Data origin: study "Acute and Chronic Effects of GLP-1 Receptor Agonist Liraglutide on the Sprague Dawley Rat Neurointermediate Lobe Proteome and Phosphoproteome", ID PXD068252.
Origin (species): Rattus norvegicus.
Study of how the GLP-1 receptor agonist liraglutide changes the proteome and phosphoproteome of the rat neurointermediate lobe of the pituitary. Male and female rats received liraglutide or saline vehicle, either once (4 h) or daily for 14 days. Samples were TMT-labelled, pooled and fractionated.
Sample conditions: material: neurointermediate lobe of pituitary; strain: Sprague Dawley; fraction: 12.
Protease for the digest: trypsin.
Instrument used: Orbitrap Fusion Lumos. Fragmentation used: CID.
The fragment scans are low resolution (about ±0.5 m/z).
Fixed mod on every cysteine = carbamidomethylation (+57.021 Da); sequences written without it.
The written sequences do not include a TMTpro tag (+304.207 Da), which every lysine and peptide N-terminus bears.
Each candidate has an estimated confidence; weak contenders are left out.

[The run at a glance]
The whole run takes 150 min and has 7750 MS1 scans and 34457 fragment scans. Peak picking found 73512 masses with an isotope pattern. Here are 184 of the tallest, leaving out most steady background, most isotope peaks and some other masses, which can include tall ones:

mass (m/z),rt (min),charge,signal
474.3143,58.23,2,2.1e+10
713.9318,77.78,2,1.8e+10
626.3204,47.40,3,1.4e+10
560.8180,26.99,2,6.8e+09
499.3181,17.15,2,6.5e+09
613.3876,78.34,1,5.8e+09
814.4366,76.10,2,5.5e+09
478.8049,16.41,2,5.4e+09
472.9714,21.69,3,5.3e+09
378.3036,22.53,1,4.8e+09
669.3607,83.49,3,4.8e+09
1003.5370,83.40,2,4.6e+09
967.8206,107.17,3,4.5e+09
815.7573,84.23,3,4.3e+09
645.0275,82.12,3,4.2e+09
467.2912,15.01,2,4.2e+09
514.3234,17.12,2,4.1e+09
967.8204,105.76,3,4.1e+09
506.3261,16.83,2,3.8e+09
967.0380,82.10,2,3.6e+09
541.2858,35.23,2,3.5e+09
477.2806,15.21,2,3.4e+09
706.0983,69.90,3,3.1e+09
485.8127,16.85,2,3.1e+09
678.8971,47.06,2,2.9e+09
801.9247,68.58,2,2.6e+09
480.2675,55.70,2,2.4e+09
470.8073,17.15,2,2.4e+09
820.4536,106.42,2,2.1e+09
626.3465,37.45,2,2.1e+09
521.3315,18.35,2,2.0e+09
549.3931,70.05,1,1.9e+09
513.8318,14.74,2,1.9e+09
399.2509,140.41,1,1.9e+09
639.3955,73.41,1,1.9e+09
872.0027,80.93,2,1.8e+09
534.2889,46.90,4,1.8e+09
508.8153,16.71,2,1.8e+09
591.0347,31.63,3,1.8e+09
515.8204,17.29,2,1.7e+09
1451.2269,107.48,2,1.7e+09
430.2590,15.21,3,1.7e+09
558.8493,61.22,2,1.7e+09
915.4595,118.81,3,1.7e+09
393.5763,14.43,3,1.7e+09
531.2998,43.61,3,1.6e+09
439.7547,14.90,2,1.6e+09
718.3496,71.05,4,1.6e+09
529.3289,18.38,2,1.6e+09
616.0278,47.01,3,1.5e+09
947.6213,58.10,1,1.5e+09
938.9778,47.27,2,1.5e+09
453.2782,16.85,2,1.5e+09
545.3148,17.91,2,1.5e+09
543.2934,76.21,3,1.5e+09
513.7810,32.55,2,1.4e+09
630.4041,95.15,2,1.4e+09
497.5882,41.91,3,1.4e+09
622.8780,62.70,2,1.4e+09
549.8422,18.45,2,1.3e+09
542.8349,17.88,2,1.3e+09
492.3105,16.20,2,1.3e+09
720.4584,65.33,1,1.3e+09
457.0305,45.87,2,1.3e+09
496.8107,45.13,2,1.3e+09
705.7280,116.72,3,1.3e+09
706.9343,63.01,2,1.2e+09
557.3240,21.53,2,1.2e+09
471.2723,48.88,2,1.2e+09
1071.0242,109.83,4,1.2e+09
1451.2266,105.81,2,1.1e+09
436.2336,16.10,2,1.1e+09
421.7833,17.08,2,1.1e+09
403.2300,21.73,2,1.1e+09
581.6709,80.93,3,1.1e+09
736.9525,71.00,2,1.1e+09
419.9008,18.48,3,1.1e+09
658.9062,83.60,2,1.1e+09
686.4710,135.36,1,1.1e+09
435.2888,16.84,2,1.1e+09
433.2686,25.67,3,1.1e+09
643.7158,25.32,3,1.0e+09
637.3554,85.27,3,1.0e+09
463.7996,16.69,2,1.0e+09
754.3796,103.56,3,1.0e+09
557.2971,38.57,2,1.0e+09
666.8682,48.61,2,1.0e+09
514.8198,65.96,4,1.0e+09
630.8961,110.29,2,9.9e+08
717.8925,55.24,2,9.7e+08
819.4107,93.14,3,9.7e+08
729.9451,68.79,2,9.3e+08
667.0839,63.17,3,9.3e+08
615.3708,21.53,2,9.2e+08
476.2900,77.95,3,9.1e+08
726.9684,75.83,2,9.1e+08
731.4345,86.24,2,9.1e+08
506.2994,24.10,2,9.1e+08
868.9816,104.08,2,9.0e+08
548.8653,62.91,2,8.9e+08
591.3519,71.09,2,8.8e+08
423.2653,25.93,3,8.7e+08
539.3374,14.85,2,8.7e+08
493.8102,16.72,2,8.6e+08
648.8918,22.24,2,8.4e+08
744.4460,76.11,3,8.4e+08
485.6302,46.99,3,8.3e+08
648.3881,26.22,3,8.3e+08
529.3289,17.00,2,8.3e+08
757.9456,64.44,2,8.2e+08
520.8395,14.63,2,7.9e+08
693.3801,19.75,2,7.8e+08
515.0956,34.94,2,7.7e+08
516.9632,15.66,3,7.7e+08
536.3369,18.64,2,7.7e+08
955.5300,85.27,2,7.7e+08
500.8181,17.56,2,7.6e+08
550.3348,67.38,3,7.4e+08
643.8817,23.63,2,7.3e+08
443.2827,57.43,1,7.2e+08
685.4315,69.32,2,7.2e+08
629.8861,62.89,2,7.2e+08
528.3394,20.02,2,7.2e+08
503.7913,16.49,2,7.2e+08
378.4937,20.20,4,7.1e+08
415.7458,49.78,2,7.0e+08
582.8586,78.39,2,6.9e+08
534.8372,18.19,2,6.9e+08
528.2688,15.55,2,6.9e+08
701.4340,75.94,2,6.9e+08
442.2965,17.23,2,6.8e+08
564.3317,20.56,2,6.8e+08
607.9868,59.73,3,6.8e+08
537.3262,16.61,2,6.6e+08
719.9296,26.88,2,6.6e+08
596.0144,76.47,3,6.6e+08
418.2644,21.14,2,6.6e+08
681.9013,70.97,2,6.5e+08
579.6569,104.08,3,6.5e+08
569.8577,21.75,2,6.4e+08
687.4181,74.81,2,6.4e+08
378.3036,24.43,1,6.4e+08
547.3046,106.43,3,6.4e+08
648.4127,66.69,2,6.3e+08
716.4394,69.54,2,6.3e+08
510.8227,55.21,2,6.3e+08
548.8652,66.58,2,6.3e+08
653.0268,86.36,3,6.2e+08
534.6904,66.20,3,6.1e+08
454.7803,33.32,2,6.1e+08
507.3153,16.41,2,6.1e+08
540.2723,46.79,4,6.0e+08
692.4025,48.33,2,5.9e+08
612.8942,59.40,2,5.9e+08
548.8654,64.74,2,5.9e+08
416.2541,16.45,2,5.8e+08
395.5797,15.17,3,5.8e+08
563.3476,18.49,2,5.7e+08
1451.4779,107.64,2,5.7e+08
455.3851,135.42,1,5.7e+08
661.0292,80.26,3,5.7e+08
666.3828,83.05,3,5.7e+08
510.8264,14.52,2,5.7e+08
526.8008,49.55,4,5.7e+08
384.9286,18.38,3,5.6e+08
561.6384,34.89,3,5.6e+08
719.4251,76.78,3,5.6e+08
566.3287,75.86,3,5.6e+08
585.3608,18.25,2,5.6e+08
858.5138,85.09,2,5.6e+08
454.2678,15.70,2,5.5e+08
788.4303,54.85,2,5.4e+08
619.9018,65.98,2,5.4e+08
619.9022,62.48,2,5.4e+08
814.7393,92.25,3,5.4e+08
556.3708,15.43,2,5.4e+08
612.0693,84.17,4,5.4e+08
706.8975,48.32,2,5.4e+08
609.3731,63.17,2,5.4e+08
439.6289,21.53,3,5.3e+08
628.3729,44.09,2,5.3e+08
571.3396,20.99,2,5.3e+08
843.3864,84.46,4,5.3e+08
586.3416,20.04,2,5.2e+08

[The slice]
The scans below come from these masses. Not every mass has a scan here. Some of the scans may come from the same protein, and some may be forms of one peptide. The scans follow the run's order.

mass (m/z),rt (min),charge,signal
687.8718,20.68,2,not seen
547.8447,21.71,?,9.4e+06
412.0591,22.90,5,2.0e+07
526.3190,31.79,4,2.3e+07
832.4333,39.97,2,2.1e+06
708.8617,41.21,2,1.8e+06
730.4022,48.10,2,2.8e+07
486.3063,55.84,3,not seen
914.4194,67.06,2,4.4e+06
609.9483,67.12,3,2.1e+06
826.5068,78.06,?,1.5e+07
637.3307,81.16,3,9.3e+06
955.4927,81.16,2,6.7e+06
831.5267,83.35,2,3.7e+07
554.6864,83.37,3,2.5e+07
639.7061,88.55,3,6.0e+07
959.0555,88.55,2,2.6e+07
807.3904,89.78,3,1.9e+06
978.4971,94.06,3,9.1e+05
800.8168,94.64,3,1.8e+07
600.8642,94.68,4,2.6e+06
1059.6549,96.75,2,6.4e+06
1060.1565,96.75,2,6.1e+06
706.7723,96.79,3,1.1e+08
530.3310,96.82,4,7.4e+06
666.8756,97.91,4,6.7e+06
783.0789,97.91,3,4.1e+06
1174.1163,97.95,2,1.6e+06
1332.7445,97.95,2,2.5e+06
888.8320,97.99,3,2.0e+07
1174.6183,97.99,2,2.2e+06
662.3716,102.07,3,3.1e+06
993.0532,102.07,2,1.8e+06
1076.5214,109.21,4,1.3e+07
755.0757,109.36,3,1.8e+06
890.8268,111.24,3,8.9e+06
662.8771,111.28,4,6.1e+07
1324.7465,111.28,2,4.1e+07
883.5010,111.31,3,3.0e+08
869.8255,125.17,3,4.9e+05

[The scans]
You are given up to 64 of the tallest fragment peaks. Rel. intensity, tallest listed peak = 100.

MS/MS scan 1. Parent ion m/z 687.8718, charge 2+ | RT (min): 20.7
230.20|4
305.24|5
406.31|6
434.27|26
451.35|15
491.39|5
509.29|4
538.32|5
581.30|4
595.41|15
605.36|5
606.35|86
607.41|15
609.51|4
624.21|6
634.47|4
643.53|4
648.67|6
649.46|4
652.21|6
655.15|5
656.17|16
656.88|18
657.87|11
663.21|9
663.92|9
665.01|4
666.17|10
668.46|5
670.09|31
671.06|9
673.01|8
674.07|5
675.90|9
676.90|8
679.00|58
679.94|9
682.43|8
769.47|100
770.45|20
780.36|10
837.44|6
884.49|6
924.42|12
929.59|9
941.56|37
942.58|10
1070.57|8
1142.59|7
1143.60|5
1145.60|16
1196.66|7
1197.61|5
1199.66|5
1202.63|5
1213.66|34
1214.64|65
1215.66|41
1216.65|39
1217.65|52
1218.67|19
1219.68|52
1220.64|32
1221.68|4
Top hit: EGDSSGSK (99%)
Fragment annotation: 406.31 a1; 434.27 b1; 451.35 y1; 491.39 b2; 538.32 y2; 595.41 y3; 606.35 b3; 607.41 b3 13C; 679.00 p-H2O++; 682.43 y4; 769.47 y5; 770.45 y5 13C; 780.36 b5; 837.44 b6; 884.49 y6; 924.42 b7; 941.56 y7; 942.58 y7 13C

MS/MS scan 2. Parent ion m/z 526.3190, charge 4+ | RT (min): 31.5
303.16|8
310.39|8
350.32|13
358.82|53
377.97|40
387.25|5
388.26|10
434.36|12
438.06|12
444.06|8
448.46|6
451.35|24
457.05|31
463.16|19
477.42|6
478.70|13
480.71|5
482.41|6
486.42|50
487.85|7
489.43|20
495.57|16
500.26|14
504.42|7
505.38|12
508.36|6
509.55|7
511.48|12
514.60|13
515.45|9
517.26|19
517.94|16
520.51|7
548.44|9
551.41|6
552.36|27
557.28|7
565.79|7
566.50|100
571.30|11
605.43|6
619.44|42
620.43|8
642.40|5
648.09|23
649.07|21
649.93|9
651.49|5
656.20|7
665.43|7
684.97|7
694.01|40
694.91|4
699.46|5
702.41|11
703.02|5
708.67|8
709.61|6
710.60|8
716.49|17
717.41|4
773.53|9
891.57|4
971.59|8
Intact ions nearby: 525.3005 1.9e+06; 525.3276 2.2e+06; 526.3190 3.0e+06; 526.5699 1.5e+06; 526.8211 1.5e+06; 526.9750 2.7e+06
Top hit: EHQKPTGPPAK (99%)
Fragment annotation: 350.32 b3++; 358.82 y4++; 387.25 y5++; 434.36 b1 or y1-NH3; 438.06 y6++; 444.06 b6+++; 451.35 y1; 486.42 y7++; 495.57 b8+++; 504.42 y2-H2O; 511.48 y9+++; 566.50 b4++; 571.30 b2; 619.44 y3; 620.43 y3 13C; 665.43 b6++; 694.01 b7++; 702.41 y8++; 716.49 y4; 717.41 y4 13C; 773.53 y5; 971.59 y7

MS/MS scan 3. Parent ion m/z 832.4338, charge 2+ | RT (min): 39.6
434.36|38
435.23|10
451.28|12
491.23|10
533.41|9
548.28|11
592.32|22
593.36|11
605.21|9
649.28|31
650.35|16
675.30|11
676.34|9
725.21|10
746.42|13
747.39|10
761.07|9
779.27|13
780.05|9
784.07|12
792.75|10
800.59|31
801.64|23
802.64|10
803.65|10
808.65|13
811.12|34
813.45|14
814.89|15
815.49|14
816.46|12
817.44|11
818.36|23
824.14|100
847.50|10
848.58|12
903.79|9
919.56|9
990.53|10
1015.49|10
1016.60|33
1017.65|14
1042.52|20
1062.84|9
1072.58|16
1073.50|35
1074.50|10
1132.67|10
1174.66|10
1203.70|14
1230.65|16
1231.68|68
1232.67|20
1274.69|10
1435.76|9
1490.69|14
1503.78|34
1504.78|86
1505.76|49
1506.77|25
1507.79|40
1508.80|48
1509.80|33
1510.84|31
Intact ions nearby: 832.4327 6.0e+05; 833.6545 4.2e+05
Top hit: EGTGPATAAAAASER (99%)
Fragment annotation: 434.36 b1; 435.23 b1 13C; 491.23 b2; 533.41 y5; 592.32 b3; 593.36 b3 13C; 649.28 b4; 650.35 b4 13C; 675.30 y7; 746.42 y8 or b5; 817.44 b6; 847.50 y9; 1015.49 y11; 1042.52 b9-H2O; 1072.58 y12; 1174.66 a11; 1230.65 y14

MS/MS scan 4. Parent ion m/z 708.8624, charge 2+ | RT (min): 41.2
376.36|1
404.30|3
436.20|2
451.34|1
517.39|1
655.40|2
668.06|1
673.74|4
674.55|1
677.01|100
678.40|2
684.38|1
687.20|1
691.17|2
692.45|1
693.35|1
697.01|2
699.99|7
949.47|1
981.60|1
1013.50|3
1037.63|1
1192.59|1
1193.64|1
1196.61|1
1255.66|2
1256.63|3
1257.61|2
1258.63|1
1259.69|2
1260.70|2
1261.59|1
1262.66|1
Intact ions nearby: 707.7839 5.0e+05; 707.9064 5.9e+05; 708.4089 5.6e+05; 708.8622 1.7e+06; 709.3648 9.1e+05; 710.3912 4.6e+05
Top hit: VLSM[Oxidation]TETCR (90%)
Fragment annotation: 404.30 b1; 699.99 p-H2O++; 1013.50 y8

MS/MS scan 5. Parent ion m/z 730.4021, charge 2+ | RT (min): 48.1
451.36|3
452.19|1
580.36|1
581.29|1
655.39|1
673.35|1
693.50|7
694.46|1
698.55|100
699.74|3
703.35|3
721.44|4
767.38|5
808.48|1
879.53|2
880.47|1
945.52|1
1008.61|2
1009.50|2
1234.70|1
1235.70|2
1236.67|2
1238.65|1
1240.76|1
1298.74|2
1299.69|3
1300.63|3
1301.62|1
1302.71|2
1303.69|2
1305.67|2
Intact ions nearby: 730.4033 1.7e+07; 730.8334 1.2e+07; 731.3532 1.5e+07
Top hit: M[Oxidation]EADLEK (90%)
Fragment annotation: 451.36 y1; 580.36 y2; 693.50 y3; 694.46 y3 13C; 721.44 p-H2O++; 767.38 b4; 1009.50 b6

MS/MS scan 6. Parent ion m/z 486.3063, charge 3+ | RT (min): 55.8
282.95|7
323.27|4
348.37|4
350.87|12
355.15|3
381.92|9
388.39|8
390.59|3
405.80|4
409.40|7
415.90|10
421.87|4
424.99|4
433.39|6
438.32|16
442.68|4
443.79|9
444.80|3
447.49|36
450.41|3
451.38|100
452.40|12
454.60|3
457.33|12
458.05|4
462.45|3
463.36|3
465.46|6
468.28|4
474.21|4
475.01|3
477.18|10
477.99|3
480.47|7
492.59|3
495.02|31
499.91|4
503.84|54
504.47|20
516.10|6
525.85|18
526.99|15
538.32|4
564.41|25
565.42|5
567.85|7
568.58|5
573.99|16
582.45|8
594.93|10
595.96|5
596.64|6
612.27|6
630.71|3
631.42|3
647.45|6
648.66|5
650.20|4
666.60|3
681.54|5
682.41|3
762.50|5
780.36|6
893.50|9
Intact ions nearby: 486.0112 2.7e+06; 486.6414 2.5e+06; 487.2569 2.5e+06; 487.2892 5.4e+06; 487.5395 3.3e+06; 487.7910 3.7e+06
Top hit: EFQALIK (65%) / CTLTLLK (30%)
The fragments do not clearly separate these candidates.
Fragment annotation for the first candidate: 381.92 b4-H2O++; 438.32 b5-H2O++; 447.49 b5++; 451.38 y1; 452.40 y1 13C; 495.02 b6-H2O++; 503.84 b6++; 564.41 y2; 565.42 y2 13C; 780.36 b4; 893.50 b5

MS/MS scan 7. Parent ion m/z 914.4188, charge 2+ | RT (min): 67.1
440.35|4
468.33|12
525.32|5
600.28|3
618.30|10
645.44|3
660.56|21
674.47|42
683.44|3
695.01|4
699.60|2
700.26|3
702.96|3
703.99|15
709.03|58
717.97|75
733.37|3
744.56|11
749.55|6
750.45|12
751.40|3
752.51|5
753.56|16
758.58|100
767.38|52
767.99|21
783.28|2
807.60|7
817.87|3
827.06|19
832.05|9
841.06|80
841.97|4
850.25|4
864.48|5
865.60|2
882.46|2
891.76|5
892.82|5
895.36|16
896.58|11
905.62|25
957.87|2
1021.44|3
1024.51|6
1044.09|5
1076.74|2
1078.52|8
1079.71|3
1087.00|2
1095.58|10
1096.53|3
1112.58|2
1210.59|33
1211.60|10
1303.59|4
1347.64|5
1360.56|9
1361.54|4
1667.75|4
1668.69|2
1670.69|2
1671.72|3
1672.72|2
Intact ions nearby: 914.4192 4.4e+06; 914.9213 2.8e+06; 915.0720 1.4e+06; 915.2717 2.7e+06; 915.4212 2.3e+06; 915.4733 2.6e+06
Top hit: YGPQGGCADHSVFE (99%)
Fragment annotation: 440.35 a1; 468.33 b1; 525.32 b2; 600.28 y5-H2O; 618.30 y5; 674.47 b10++; 709.03 b11-H2O++; 717.97 b11++; 750.45 b4; 751.40 b4 13C; 758.58 b12-H2O++; 767.38 b12++; 807.60 b5; 832.05 b13-H2O++; 841.06 b13++; 864.48 b6; 865.60 b6 13C; 905.62 p-H2O++; 1021.44 y9; 1024.51 b7; 1095.58 b8; 1096.53 b8 13C; 1210.59 b9; 1211.60 b9 13C; 1303.59 y12; 1347.64 b10; 1360.56 y13; 1361.54 y13 13C

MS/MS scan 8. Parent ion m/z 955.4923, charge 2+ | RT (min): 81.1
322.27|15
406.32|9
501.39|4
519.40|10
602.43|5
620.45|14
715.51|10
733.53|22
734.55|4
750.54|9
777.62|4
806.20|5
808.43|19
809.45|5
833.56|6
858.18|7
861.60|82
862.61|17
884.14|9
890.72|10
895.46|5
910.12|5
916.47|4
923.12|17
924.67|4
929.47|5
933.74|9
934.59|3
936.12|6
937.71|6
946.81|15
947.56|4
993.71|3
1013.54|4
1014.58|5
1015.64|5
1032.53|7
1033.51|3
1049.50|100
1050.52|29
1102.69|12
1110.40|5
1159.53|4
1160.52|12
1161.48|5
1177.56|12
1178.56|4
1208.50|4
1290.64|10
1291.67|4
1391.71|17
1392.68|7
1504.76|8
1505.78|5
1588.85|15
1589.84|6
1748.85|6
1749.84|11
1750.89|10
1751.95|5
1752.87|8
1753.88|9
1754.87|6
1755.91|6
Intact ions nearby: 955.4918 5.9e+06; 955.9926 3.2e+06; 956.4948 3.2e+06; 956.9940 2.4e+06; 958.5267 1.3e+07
Top hit: TITLQPGSPCNDFR (99%)
Fragment annotation: 322.27 y2; 406.32 b1; 501.39 b2-H2O; 519.40 b2; 602.43 b3-H2O; 620.45 b3; 715.51 b4-H2O; 733.53 b4; 734.55 b4 13C; 808.43 y6; 809.45 y6 13C; 833.56 a5; 861.60 b5; 862.61 b5 13C; 895.46 y7; 946.81 p-H2O++; 1015.64 b7; 1032.53 y9-NH3; 1033.51 y9-NH3 13C; 1049.50 y9; 1050.52 y9 13C; 1102.69 b8; 1159.53 y10-H2O; 1160.52 y10-NH3; 1161.48 y10-NH3 13C; 1177.56 y10; 1178.56 y10 13C; 1290.64 y11; 1291.67 y11 13C; 1391.71 y12; 1392.68 y12 13C; 1504.76 y13; 1505.78 y13 13C; 1588.85 b12; 1589.84 b12 13C

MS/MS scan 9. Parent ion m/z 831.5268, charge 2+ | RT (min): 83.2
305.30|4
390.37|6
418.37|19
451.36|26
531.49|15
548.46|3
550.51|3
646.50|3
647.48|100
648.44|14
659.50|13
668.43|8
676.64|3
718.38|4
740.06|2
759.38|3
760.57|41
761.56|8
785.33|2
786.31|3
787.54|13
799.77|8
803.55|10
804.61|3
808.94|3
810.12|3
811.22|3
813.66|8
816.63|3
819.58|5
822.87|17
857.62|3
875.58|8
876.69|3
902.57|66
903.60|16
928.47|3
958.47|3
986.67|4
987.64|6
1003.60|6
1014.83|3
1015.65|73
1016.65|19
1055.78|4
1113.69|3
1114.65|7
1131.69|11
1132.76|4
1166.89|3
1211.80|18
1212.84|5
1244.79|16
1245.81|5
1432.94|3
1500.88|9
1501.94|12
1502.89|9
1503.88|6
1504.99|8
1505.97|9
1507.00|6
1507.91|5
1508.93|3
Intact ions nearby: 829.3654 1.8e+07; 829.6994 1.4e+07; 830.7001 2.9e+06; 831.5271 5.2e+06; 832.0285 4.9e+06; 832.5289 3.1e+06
Top hit: IIQQDIPVK (99%)
Fragment annotation: 390.37 a1; 418.37 b1; 451.36 y1; 531.49 b2; 550.51 y2; 647.48 y3; 648.44 y3 13C; 659.50 b3; 760.57 y4; 761.56 y4 13C; 787.54 b4; 822.87 p-H2O++; 857.62 y5-H2O; 875.58 y5; 876.69 y5 13C; 902.57 b5; 903.60 b5 13C; 986.67 y6-NH3; 987.64 a6; 1003.60 y6; 1015.65 b6; 1016.65 b6 13C; 1113.69 y7-H2O; 1114.65 y7-NH3; 1131.69 y7; 1132.76 y7 13C; 1211.80 b8; 1212.84 b8 13C; 1244.79 y8; 1245.81 y8 13C

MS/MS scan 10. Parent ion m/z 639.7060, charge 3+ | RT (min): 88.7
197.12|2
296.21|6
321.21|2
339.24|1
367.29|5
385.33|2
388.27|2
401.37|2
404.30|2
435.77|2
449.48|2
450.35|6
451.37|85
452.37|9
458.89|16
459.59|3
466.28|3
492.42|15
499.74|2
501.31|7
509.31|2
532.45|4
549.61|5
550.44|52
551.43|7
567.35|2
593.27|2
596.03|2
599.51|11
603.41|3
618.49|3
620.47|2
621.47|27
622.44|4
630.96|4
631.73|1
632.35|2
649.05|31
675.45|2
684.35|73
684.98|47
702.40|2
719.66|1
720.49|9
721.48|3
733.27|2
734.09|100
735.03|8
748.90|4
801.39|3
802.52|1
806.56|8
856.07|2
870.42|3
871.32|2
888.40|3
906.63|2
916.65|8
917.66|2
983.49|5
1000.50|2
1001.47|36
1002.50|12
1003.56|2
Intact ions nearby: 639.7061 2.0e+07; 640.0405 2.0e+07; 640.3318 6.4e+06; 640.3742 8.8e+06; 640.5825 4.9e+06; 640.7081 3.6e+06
Top hit: GM[Oxidation]YESLPVVAVK (99%)
Fragment annotation: 451.37 y1; 452.37 y1 13C; 458.89 y6++; 492.42 b6-H2O++; 501.31 b6++; 509.31 b2; 532.45 y2-H2O; 550.44 y2; 551.43 y2 13C; 599.51 b8++; 603.41 y3-H2O; 621.47 y3; 622.44 y3 13C; 649.05 b9++; 684.35 b10++; 720.49 y4; 721.48 y4 13C; 734.09 b11++; 801.39 b4; 802.52 b4 13C; 870.42 b5-H2O; 871.32 b5-H2O 13C; 888.40 b5; 916.65 y6; 917.66 y6 13C; 983.49 b6-H2O; 1001.47 b6; 1002.50 b6 13C

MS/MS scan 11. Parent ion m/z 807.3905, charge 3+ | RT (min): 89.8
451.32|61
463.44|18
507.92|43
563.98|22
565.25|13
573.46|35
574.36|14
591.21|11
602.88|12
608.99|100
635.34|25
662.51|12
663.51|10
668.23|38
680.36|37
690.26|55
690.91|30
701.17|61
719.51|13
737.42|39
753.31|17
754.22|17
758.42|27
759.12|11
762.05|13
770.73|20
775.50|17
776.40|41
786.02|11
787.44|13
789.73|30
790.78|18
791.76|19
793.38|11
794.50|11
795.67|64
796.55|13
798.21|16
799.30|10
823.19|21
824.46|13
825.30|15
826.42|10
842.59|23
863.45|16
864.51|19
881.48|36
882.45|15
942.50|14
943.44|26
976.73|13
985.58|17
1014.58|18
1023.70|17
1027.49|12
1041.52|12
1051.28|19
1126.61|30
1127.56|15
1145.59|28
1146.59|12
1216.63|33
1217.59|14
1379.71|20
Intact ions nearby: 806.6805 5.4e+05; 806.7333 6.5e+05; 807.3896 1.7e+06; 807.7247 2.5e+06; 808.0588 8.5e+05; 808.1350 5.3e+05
Top hit: SGMYTVAMAYCGSGN[Deamidated]NK (80%) / SGMYTVAMAYCGSGNN[Deamidated]K (15%)
The doubt is over which residue is modified.
Fragment annotation for the first candidate: 451.32 y1; 507.92 b7++; 565.25 y2; 573.46 b8++; 602.88 y8++; 608.99 b9++; 680.36 y3; 690.26 b10++; 737.42 y4; 824.46 y5; 842.59 b13++; 863.45 y6-H2O; 881.48 y6; 882.45 y6 13C; 943.44 b6; 985.58 b16++; 1014.58 b7; 1041.52 y7; 1145.59 b8; 1146.59 b8 13C; 1216.63 b9; 1217.59 b9 13C; 1379.71 b10

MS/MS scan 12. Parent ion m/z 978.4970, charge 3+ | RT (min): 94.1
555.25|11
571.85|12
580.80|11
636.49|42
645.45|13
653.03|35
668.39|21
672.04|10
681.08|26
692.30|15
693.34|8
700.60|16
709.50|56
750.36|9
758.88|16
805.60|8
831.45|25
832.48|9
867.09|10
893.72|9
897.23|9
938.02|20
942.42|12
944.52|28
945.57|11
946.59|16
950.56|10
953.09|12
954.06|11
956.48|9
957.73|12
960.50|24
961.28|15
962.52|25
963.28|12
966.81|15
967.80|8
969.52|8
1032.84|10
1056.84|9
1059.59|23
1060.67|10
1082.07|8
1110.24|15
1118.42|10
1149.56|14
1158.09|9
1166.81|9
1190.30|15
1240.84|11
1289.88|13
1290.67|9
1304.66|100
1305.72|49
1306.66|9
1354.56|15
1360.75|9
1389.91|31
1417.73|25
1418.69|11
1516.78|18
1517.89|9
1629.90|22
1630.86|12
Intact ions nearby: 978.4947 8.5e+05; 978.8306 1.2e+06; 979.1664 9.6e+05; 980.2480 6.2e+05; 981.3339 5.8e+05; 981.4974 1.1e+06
Top hit: SYIYLDTEAGVLPCNQIHTVQAH (99%)
Fragment annotation: 555.25 y5; 653.03 y11++; 668.39 b3; 692.30 y6; 693.34 y6 13C; 709.50 y12++; 758.88 y13++ or b11++; 831.45 b4; 832.48 b4 13C; 938.02 y17++; 944.52 b5; 945.57 b5 13C; 1059.59 b6; 1060.67 b6 13C; 1190.30 y21++ or b18++; 1240.84 b19++; 1304.66 y11; 1305.72 y11 13C; 1360.75 b9; 1389.91 b22++; 1417.73 y12 or b10; 1516.78 y13 or b11; 1629.90 b12; 1630.86 b12 13C

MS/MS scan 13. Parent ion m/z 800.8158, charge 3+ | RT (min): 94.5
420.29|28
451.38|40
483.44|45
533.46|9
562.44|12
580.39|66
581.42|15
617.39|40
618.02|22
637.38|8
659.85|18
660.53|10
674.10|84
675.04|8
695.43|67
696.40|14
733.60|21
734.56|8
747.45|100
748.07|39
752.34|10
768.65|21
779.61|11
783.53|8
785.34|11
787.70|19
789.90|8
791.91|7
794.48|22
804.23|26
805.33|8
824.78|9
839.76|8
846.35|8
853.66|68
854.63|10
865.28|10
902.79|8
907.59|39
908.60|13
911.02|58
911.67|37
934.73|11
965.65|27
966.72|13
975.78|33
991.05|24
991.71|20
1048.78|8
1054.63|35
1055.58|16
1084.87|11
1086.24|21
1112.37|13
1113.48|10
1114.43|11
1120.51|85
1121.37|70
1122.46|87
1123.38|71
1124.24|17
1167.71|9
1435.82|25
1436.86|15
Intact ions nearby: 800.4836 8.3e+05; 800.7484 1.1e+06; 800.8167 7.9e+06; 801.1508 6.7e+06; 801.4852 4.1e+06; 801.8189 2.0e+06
Top hit: DLKPGNIFLVDEK (99%)
Fragment annotation: 420.29 b1; 451.38 y1; 483.44 b3++; 533.46 b2; 562.44 y2-H2O; 580.39 y2; 581.42 y2 13C; 617.39 b6++; 674.10 b7++; 695.43 y3; 696.40 y3 13C; 747.45 b8++; 794.48 y4; 804.23 b9++; 853.66 b10++; 907.59 y5; 908.60 y5 13C; 911.02 b11++; 934.73 y11++; 965.65 b3; 966.72 b3 13C; 975.78 b12++; 991.05 y12++; 1054.63 y6; 1055.58 y6 13C; 1167.71 y7; 1435.82 y10; 1436.86 y10 13C

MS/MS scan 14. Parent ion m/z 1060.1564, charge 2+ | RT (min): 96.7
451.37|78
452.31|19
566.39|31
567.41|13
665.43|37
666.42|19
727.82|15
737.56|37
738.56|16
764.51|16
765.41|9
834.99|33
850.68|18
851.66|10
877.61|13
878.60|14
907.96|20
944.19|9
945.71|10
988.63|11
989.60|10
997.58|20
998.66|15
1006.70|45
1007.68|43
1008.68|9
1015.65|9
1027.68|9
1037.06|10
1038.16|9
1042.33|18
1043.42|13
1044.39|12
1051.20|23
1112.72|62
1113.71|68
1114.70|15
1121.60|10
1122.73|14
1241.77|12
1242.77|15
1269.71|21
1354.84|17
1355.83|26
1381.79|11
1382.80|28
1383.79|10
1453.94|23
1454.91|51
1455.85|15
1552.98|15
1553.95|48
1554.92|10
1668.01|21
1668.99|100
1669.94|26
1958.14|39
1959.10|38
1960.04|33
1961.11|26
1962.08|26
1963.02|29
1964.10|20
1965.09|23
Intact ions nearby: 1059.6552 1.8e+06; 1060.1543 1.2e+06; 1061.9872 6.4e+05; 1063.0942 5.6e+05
Top hit: KLFDELVVDK picked at isotope +1 (99%)
Fragment annotation: 451.37 y1; 452.31 y1 13C; 566.39 y2; 567.41 y2 13C; 665.43 y3; 666.42 y3 13C; 737.56 b1; 738.56 b1 13C; 764.51 y4; 765.41 y4 13C; 834.99 b9++; 850.68 b2; 851.66 b2 13C; 877.61 y5; 988.63 y6-H2O; 997.58 b3; 998.66 b3 13C; 1006.70 y6; 1112.72 b4; 1121.60 y7; 1241.77 b5; 1354.84 b6; 1381.79 y9; 1453.94 b7; 1552.98 b8; 1668.01 b9

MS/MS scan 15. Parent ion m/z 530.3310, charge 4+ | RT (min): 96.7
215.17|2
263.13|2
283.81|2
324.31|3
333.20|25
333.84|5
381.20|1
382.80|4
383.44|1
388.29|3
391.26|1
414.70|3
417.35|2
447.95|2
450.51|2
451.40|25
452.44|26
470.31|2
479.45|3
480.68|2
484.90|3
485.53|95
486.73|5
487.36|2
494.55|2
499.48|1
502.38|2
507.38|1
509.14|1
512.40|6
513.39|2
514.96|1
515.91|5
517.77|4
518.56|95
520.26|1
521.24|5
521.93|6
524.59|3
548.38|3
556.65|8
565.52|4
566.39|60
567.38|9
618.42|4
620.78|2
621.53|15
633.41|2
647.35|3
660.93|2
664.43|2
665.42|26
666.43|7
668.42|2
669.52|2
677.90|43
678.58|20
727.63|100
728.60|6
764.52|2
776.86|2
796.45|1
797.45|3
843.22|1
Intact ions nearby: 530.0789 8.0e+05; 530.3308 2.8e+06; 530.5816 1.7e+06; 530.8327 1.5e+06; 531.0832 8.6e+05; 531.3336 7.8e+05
Top hit: KLFDELVVDK (99%)
Fragment annotation: 333.20 y3++; 451.40 y1; 548.38 y2-H2O; 566.39 y2; 567.38 y2 13C; 621.53 b5++; 665.42 y3; 666.43 y3 13C; 677.90 b6++; 727.63 b7++

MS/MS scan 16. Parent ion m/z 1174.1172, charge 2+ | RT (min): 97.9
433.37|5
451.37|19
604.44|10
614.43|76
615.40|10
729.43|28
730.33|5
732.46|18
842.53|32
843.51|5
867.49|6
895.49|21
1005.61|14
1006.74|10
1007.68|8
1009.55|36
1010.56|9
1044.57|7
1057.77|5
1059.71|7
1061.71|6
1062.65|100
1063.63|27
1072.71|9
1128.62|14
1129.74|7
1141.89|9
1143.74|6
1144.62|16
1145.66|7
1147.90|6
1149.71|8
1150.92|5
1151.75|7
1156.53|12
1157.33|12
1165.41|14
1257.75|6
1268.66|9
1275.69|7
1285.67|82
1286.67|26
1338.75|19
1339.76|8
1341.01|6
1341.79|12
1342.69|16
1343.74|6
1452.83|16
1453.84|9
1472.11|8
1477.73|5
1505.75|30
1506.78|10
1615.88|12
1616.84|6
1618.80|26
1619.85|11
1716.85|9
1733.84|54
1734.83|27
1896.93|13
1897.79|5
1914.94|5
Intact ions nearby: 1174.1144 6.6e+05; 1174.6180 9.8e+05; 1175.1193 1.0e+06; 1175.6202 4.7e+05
Top hit: GAGNQYNYIGYLDYK (99%)
Fragment annotation: 451.37 y1; 604.44 b4; 614.43 y2; 615.40 y2 13C; 729.43 y3; 730.33 y3 13C; 732.46 b5; 842.53 y4; 843.51 y4 13C; 867.49 a6; 895.49 b6; 1005.61 y5; 1006.74 y5 13C; 1009.55 b7; 1010.56 b7 13C; 1044.57 y6-H2O; 1062.65 y6; 1063.63 y6 13C; 1144.62 a8; 1165.41 p-H2O++; 1257.75 a9; 1268.66 b9-NH3; 1285.67 b9; 1286.67 b9 13C; 1338.75 y8; 1339.76 y8 13C; 1342.69 b10; 1343.74 b10 13C; 1452.83 y9; 1453.84 y9 13C; 1477.73 a11; 1505.75 b11; 1506.78 b11 13C; 1615.88 y10; 1616.84 y10 13C; 1618.80 b12; 1619.85 b12 13C; 1716.85 b13-NH3; 1733.84 b13; 1734.83 b13 13C; 1896.93 b14; 1897.79 b14 13C; 1914.94 y13

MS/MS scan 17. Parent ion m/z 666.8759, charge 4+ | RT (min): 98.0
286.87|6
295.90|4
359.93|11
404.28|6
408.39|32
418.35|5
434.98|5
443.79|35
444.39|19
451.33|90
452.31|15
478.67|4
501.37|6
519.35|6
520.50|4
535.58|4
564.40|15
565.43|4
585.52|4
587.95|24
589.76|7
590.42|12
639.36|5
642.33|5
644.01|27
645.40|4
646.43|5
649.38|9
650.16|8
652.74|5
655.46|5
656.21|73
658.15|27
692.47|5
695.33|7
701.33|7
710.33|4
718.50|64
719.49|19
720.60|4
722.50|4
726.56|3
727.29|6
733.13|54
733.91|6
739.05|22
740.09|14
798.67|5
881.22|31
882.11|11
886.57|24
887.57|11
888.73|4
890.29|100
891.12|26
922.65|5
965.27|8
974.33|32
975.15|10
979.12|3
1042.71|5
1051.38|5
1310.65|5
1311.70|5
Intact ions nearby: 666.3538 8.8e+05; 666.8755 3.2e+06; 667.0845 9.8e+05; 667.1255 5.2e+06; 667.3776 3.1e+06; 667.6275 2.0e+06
Top hit: LTAQPAPSPEDLALSM[Oxidation]GTIK (99%)
Fragment annotation: 359.93 b4++; 408.39 b5++; 418.35 b1; 443.79 b6++; 451.33 y1; 452.31 y1 13C; 501.37 b2-H2O; 519.35 b2; 564.40 y2; 565.43 y2 13C; 590.42 b3; 718.50 b4; 719.49 b4 13C; 722.50 y4; 881.22 y14-H2O++; 886.57 b6; 887.57 b6 13C; 890.29 y14++; 974.33 y16++

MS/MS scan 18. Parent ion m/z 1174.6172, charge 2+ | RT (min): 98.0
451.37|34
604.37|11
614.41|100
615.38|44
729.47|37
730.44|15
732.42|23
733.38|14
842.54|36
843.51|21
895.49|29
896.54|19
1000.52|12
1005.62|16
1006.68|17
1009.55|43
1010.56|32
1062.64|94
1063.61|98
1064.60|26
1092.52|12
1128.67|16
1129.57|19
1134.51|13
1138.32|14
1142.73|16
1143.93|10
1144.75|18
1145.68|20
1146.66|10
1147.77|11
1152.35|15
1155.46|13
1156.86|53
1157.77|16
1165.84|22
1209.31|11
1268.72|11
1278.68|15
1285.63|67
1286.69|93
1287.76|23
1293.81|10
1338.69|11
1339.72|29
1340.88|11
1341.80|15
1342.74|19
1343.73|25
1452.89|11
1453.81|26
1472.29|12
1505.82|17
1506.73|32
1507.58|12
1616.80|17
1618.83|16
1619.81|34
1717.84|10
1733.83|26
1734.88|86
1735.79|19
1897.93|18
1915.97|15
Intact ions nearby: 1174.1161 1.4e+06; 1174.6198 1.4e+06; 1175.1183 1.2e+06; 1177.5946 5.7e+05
Top hit: GAGNQYNYIGYLDYK picked at isotope +1 (80%) / GAGNQYN[Deamidated]YIGYLDYK (20%)
Either deamidation, or the instrument picked a heavier isotope.
Fragment annotation for the first candidate: 451.37 y1; 604.37 b4; 614.41 y2; 615.38 y2 13C; 729.47 y3; 730.44 y3 13C; 732.42 b5; 733.38 b5 13C; 842.54 y4; 843.51 y4 13C; 895.49 b6; 896.54 b6 13C; 1005.62 y5; 1009.55 b7; 1010.56 b7 13C; 1062.64 y6; 1268.72 b9-NH3; 1285.63 b9; 1338.69 y8; 1342.74 b10; 1452.89 y9; 1505.82 b11; 1618.83 b12; 1733.83 b13; 1897.93 y13-NH3

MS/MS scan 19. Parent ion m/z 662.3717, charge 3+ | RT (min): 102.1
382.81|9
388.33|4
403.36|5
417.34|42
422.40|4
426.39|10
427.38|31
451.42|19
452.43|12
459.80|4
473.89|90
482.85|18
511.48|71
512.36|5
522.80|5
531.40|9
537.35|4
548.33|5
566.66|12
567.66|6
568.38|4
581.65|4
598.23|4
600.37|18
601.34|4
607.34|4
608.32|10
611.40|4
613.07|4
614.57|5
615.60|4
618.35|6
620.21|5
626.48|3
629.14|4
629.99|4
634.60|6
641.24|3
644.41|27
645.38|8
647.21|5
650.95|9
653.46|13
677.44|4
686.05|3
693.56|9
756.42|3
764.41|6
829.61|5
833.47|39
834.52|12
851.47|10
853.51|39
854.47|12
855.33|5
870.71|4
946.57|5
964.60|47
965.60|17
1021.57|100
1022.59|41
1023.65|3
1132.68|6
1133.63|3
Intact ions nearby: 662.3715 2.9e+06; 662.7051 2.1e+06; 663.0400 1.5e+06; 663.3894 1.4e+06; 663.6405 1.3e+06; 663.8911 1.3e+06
Top hit: TMAGVSLPAPGVPAWAR (99%)
Fragment annotation: 382.81 b5++; 426.39 b6++; 427.38 y8++; 482.85 b7++; 511.48 y10++; 531.40 b8++; 537.35 b2; 566.66 b9++; 600.37 y5; 601.34 y5 13C; 608.32 b3; 611.40 y12++; 693.56 b12++; 756.42 y7; 764.41 b5; 833.47 b6-H2O; 834.52 b6-H2O 13C; 851.47 b6; 853.51 y8; 854.47 y8 13C; 946.57 b7-H2O; 964.60 b7; 965.60 b7 13C; 1021.57 y10; 1022.59 y10 13C; 1132.68 b9; 1133.63 b9 13C

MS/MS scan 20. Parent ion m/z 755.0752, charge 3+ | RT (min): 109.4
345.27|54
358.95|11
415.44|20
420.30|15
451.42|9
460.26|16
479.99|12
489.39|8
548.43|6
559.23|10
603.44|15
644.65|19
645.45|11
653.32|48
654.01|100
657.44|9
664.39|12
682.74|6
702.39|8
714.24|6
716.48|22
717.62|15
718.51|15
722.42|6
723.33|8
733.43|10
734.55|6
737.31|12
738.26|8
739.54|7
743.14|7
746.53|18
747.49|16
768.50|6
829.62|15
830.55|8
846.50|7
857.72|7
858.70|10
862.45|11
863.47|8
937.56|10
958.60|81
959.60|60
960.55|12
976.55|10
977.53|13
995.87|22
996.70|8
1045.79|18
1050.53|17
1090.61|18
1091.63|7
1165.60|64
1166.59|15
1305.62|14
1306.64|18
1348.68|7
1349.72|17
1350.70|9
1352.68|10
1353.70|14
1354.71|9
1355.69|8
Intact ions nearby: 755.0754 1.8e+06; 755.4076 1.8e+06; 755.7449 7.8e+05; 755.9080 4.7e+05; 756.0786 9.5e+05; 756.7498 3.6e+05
Top hit: AINLLEPMTNDPVNYVR (99%)
Fragment annotation: 358.95 b4++; 420.30 y3-NH3; 479.99 y8-H2O++ or b6++; 489.39 b2; 603.44 b3; 653.32 y11++; 716.48 b4; 747.49 y6; 829.62 b5; 830.55 b5 13C; 862.45 y7; 863.47 y7 13C; 958.60 b6; 959.60 b6 13C; 976.55 y8; 995.87 b15++; 1305.62 y11

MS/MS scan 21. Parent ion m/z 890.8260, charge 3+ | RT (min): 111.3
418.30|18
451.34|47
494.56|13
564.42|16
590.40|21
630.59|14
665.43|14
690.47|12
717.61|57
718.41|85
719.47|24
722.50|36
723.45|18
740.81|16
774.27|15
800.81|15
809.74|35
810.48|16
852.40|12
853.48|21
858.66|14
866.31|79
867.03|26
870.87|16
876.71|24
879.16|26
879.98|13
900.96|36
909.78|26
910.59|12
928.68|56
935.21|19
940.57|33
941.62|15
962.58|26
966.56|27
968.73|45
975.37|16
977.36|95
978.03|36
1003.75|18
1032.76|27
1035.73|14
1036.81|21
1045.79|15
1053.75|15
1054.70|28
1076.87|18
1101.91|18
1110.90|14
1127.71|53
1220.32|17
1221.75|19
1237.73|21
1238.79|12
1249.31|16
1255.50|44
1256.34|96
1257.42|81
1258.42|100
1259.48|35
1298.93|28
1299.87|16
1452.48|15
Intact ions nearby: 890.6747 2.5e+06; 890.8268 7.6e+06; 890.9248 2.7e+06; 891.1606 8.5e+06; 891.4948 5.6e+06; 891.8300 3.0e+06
Relative to scan 17, this peptide measures about 5.98 Da heavier. The peaks in common include that scan's b1, b3, b4, y1, y2 and y4. Moved by the same mass, divided by the ion's charge: scan 17's y16++ to 977.36.
Top hit: LTAQPAPSPEDLALSMGTIK plus a sodium ion in place of a proton (+21.982 Da), site not determined (90%)
Fragment annotation: 418.30 b1; 451.34 y1; 564.42 y2; 590.40 b3; 665.43 y3; 690.47 a4; 717.61 b11++; 718.41 b4; 719.47 b4 13C; 722.50 y4; 723.45 y4 13C; 774.27 b12++; 800.81 y12++ or b13-H2O++; 809.74 b13++; 853.48 y5; 866.31 b14++; 909.78 b15++; 928.68 y15++; 940.57 y6; 941.62 y6 13C; 975.37 b16++; 977.36 y16++; 1003.75 b17++; 1035.73 y7-H2O; 1053.75 y7; 1076.87 y18++; 1110.90 b19++; 1237.73 y9; 1238.79 y9 13C

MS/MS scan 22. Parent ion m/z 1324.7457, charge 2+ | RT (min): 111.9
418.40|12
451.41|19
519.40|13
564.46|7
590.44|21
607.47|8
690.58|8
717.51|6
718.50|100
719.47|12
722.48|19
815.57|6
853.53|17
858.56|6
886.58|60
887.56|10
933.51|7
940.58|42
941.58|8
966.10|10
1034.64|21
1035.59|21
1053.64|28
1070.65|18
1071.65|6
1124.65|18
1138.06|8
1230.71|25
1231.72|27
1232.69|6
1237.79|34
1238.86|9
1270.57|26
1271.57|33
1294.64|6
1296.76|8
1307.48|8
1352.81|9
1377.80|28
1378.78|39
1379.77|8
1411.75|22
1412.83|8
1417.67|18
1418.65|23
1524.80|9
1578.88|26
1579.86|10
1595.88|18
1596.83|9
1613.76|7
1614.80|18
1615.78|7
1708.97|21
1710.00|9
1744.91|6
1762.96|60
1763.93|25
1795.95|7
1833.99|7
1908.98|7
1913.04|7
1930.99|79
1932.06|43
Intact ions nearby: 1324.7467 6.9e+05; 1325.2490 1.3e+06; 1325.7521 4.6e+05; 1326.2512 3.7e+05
Compared with scan 17, this peptide measures about 16.00 Da lighter. Recurring here: scan 17's b1, b2, b3, b4, b6, y1, y2 and y4. Shifted by that mass, divided by the ion's charge: that scan's y16++ to 966.10.
Top hit: LTAQPAPSPEDLALSMGTIK (99%)
Fragment annotation: 418.40 b1; 451.41 y1; 519.40 b2; 564.46 y2; 590.44 b3; 718.50 b4; 719.47 b4 13C; 722.48 y4; 815.57 b5; 853.53 y5; 858.56 a6; 886.58 b6; 887.56 b6 13C; 940.58 y6; 941.58 y6 13C; 966.10 y16++; 1035.59 y7-H2O; 1053.64 y7 or b8-NH3; 1070.65 b8; 1071.65 b8 13C; 1124.65 y8; 1237.79 y9; 1238.86 y9 13C; 1296.76 b10; 1352.81 y10; 1411.75 b11; 1412.83 b11 13C; 1524.80 b12; 1578.88 y12; 1579.86 y12 13C; 1595.88 b13; 1596.83 b13 13C; 1708.97 b14; 1710.00 b14 13C; 1744.91 y14-H2O; 1762.96 y14; 1763.93 y14 13C; 1795.95 b15; 1833.99 y15; 1908.98 b16-H2O; 1913.04 y16-H2O; 1930.99 y16; 1932.06 y16 13C

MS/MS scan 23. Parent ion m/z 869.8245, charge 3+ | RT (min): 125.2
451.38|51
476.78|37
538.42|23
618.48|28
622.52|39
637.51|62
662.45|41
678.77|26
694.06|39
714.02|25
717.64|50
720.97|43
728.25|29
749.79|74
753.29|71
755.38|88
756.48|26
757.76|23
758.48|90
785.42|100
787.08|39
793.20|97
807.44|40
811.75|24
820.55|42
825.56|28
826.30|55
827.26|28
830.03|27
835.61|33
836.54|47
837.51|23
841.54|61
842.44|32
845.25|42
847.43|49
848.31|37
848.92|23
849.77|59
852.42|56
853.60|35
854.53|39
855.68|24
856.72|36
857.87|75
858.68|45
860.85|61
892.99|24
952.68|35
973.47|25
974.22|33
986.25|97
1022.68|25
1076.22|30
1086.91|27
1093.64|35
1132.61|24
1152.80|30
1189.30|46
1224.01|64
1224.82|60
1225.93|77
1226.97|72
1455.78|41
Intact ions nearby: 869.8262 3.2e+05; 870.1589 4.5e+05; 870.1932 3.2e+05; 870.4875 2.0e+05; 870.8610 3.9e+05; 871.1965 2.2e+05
Top hit: no confident match

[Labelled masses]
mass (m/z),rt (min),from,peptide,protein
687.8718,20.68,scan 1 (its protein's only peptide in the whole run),EGDSSGSK,Aox2 (rests on one peptide)
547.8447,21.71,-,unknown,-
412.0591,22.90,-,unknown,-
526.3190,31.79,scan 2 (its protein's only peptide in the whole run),EHQKPTGPPAK,Aif1 (rests on one peptide)
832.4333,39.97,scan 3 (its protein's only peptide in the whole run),EGTGPATAAAAASER,Parp12 (rests on one peptide)
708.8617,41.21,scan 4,VLSM[Oxidation]TETCR,Psmd1
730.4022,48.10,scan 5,M[Oxidation]EADLEK,Qars1
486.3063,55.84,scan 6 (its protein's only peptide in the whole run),EFQALIK (uncertain),"Dnah8, if the peptide is right (rests on one peptide)"
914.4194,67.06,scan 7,YGPQGGCADHSVFE,Adam10
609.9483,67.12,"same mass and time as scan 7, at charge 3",YGPQGGCADHSVFE,Adam10
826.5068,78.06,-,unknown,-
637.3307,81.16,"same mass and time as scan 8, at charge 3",TITLQPGSPCNDFR,Adam10
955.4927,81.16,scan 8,TITLQPGSPCNDFR,Adam10
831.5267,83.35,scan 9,IIQQDIPVK,A1i3 (or a close relative)
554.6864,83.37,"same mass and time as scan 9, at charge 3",IIQQDIPVK,A1i3 (or a close relative)
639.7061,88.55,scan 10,GM[Oxidation]YESLPVVAVK,A1i3
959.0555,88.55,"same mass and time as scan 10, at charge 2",GM[Oxidation]YESLPVVAVK,A1i3
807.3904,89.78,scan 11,SGMYTVAMAYCGSGN[Deamidated]NK (site uncertain),Psmd1
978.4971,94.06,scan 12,SYIYLDTEAGVLPCNQIHTVQAH,A1i3 (or a close relative)
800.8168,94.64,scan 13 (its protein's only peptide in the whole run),DLKPGNIFLVDEK,Eif2ak2 (rests on one peptide)
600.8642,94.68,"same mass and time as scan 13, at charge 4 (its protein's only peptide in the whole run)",DLKPGNIFLVDEK,Eif2ak2 (rests on one peptide)
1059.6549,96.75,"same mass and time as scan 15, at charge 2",KLFDELVVDK,A1i3 (or a close relative)
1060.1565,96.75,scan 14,KLFDELVVDK picked at isotope +1,A1i3 (or a close relative)
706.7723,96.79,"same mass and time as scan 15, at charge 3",KLFDELVVDK,A1i3 (or a close relative)
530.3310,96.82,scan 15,KLFDELVVDK,A1i3 (or a close relative)
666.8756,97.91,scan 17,LTAQPAPSPEDLALSM[Oxidation]GTIK,A1i3 (or a close relative)
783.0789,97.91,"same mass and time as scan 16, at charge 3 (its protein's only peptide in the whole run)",GAGNQYNYIGYLDYK,Glt8d1 (rests on one peptide)
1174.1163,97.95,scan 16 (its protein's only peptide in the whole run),GAGNQYNYIGYLDYK,Glt8d1 (rests on one peptide)
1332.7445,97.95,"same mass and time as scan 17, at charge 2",LTAQPAPSPEDLALSM[Oxidation]GTIK,A1i3 (or a close relative)
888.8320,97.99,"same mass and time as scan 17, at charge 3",LTAQPAPSPEDLALSM[Oxidation]GTIK,A1i3 (or a close relative)
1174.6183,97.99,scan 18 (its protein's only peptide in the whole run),GAGNQYNYIGYLDYK picked at isotope +1 (uncertain),Glt8d1 (rests on one peptide)
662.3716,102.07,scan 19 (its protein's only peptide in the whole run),TMAGVSLPAPGVPAWAR,Mea1 (rests on one peptide)
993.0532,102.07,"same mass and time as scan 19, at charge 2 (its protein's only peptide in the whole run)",TMAGVSLPAPGVPAWAR,Mea1 (rests on one peptide)
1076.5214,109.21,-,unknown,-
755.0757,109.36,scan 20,AINLLEPMTNDPVNYVR,Psmd1
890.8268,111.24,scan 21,"LTAQPAPSPEDLALSMGTIK plus a sodium ion in place of a proton (+21.982 Da), site not determined",A1i3 (or a close relative)
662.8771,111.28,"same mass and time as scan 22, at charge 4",LTAQPAPSPEDLALSMGTIK,A1i3 (or a close relative)
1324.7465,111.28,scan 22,LTAQPAPSPEDLALSMGTIK,A1i3 (or a close relative)
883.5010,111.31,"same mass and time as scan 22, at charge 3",LTAQPAPSPEDLALSMGTIK,A1i3 (or a close relative)
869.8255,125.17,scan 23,unknown,-

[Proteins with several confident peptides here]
- Scans 4, 11 and 20: 3 peptides of 26S proteasome non-ATPase regulatory subunit 1 (Psmd1, O88761). These scans cover residues 581-597, 668-684 and 891-899 of its 953 residues.
- Scans 7 and 8: 2 peptides of Disintegrin and metalloproteinase domain-containing protein 10 (Adam10, Q10743). These scans cover residues 167-180 and 624-637 of its 749 residues.
- Scans 9, 10, 12, 14, 15, 17, 21 and 22: 5 peptides of Alpha-1-inhibitor 3 (A1i3, P14046). These scans cover residues 72-81, 455-477, 701-712, 1220-1239 and 1435-1443 of its 1477 residues. 4 of the peptides could also come from a close relative.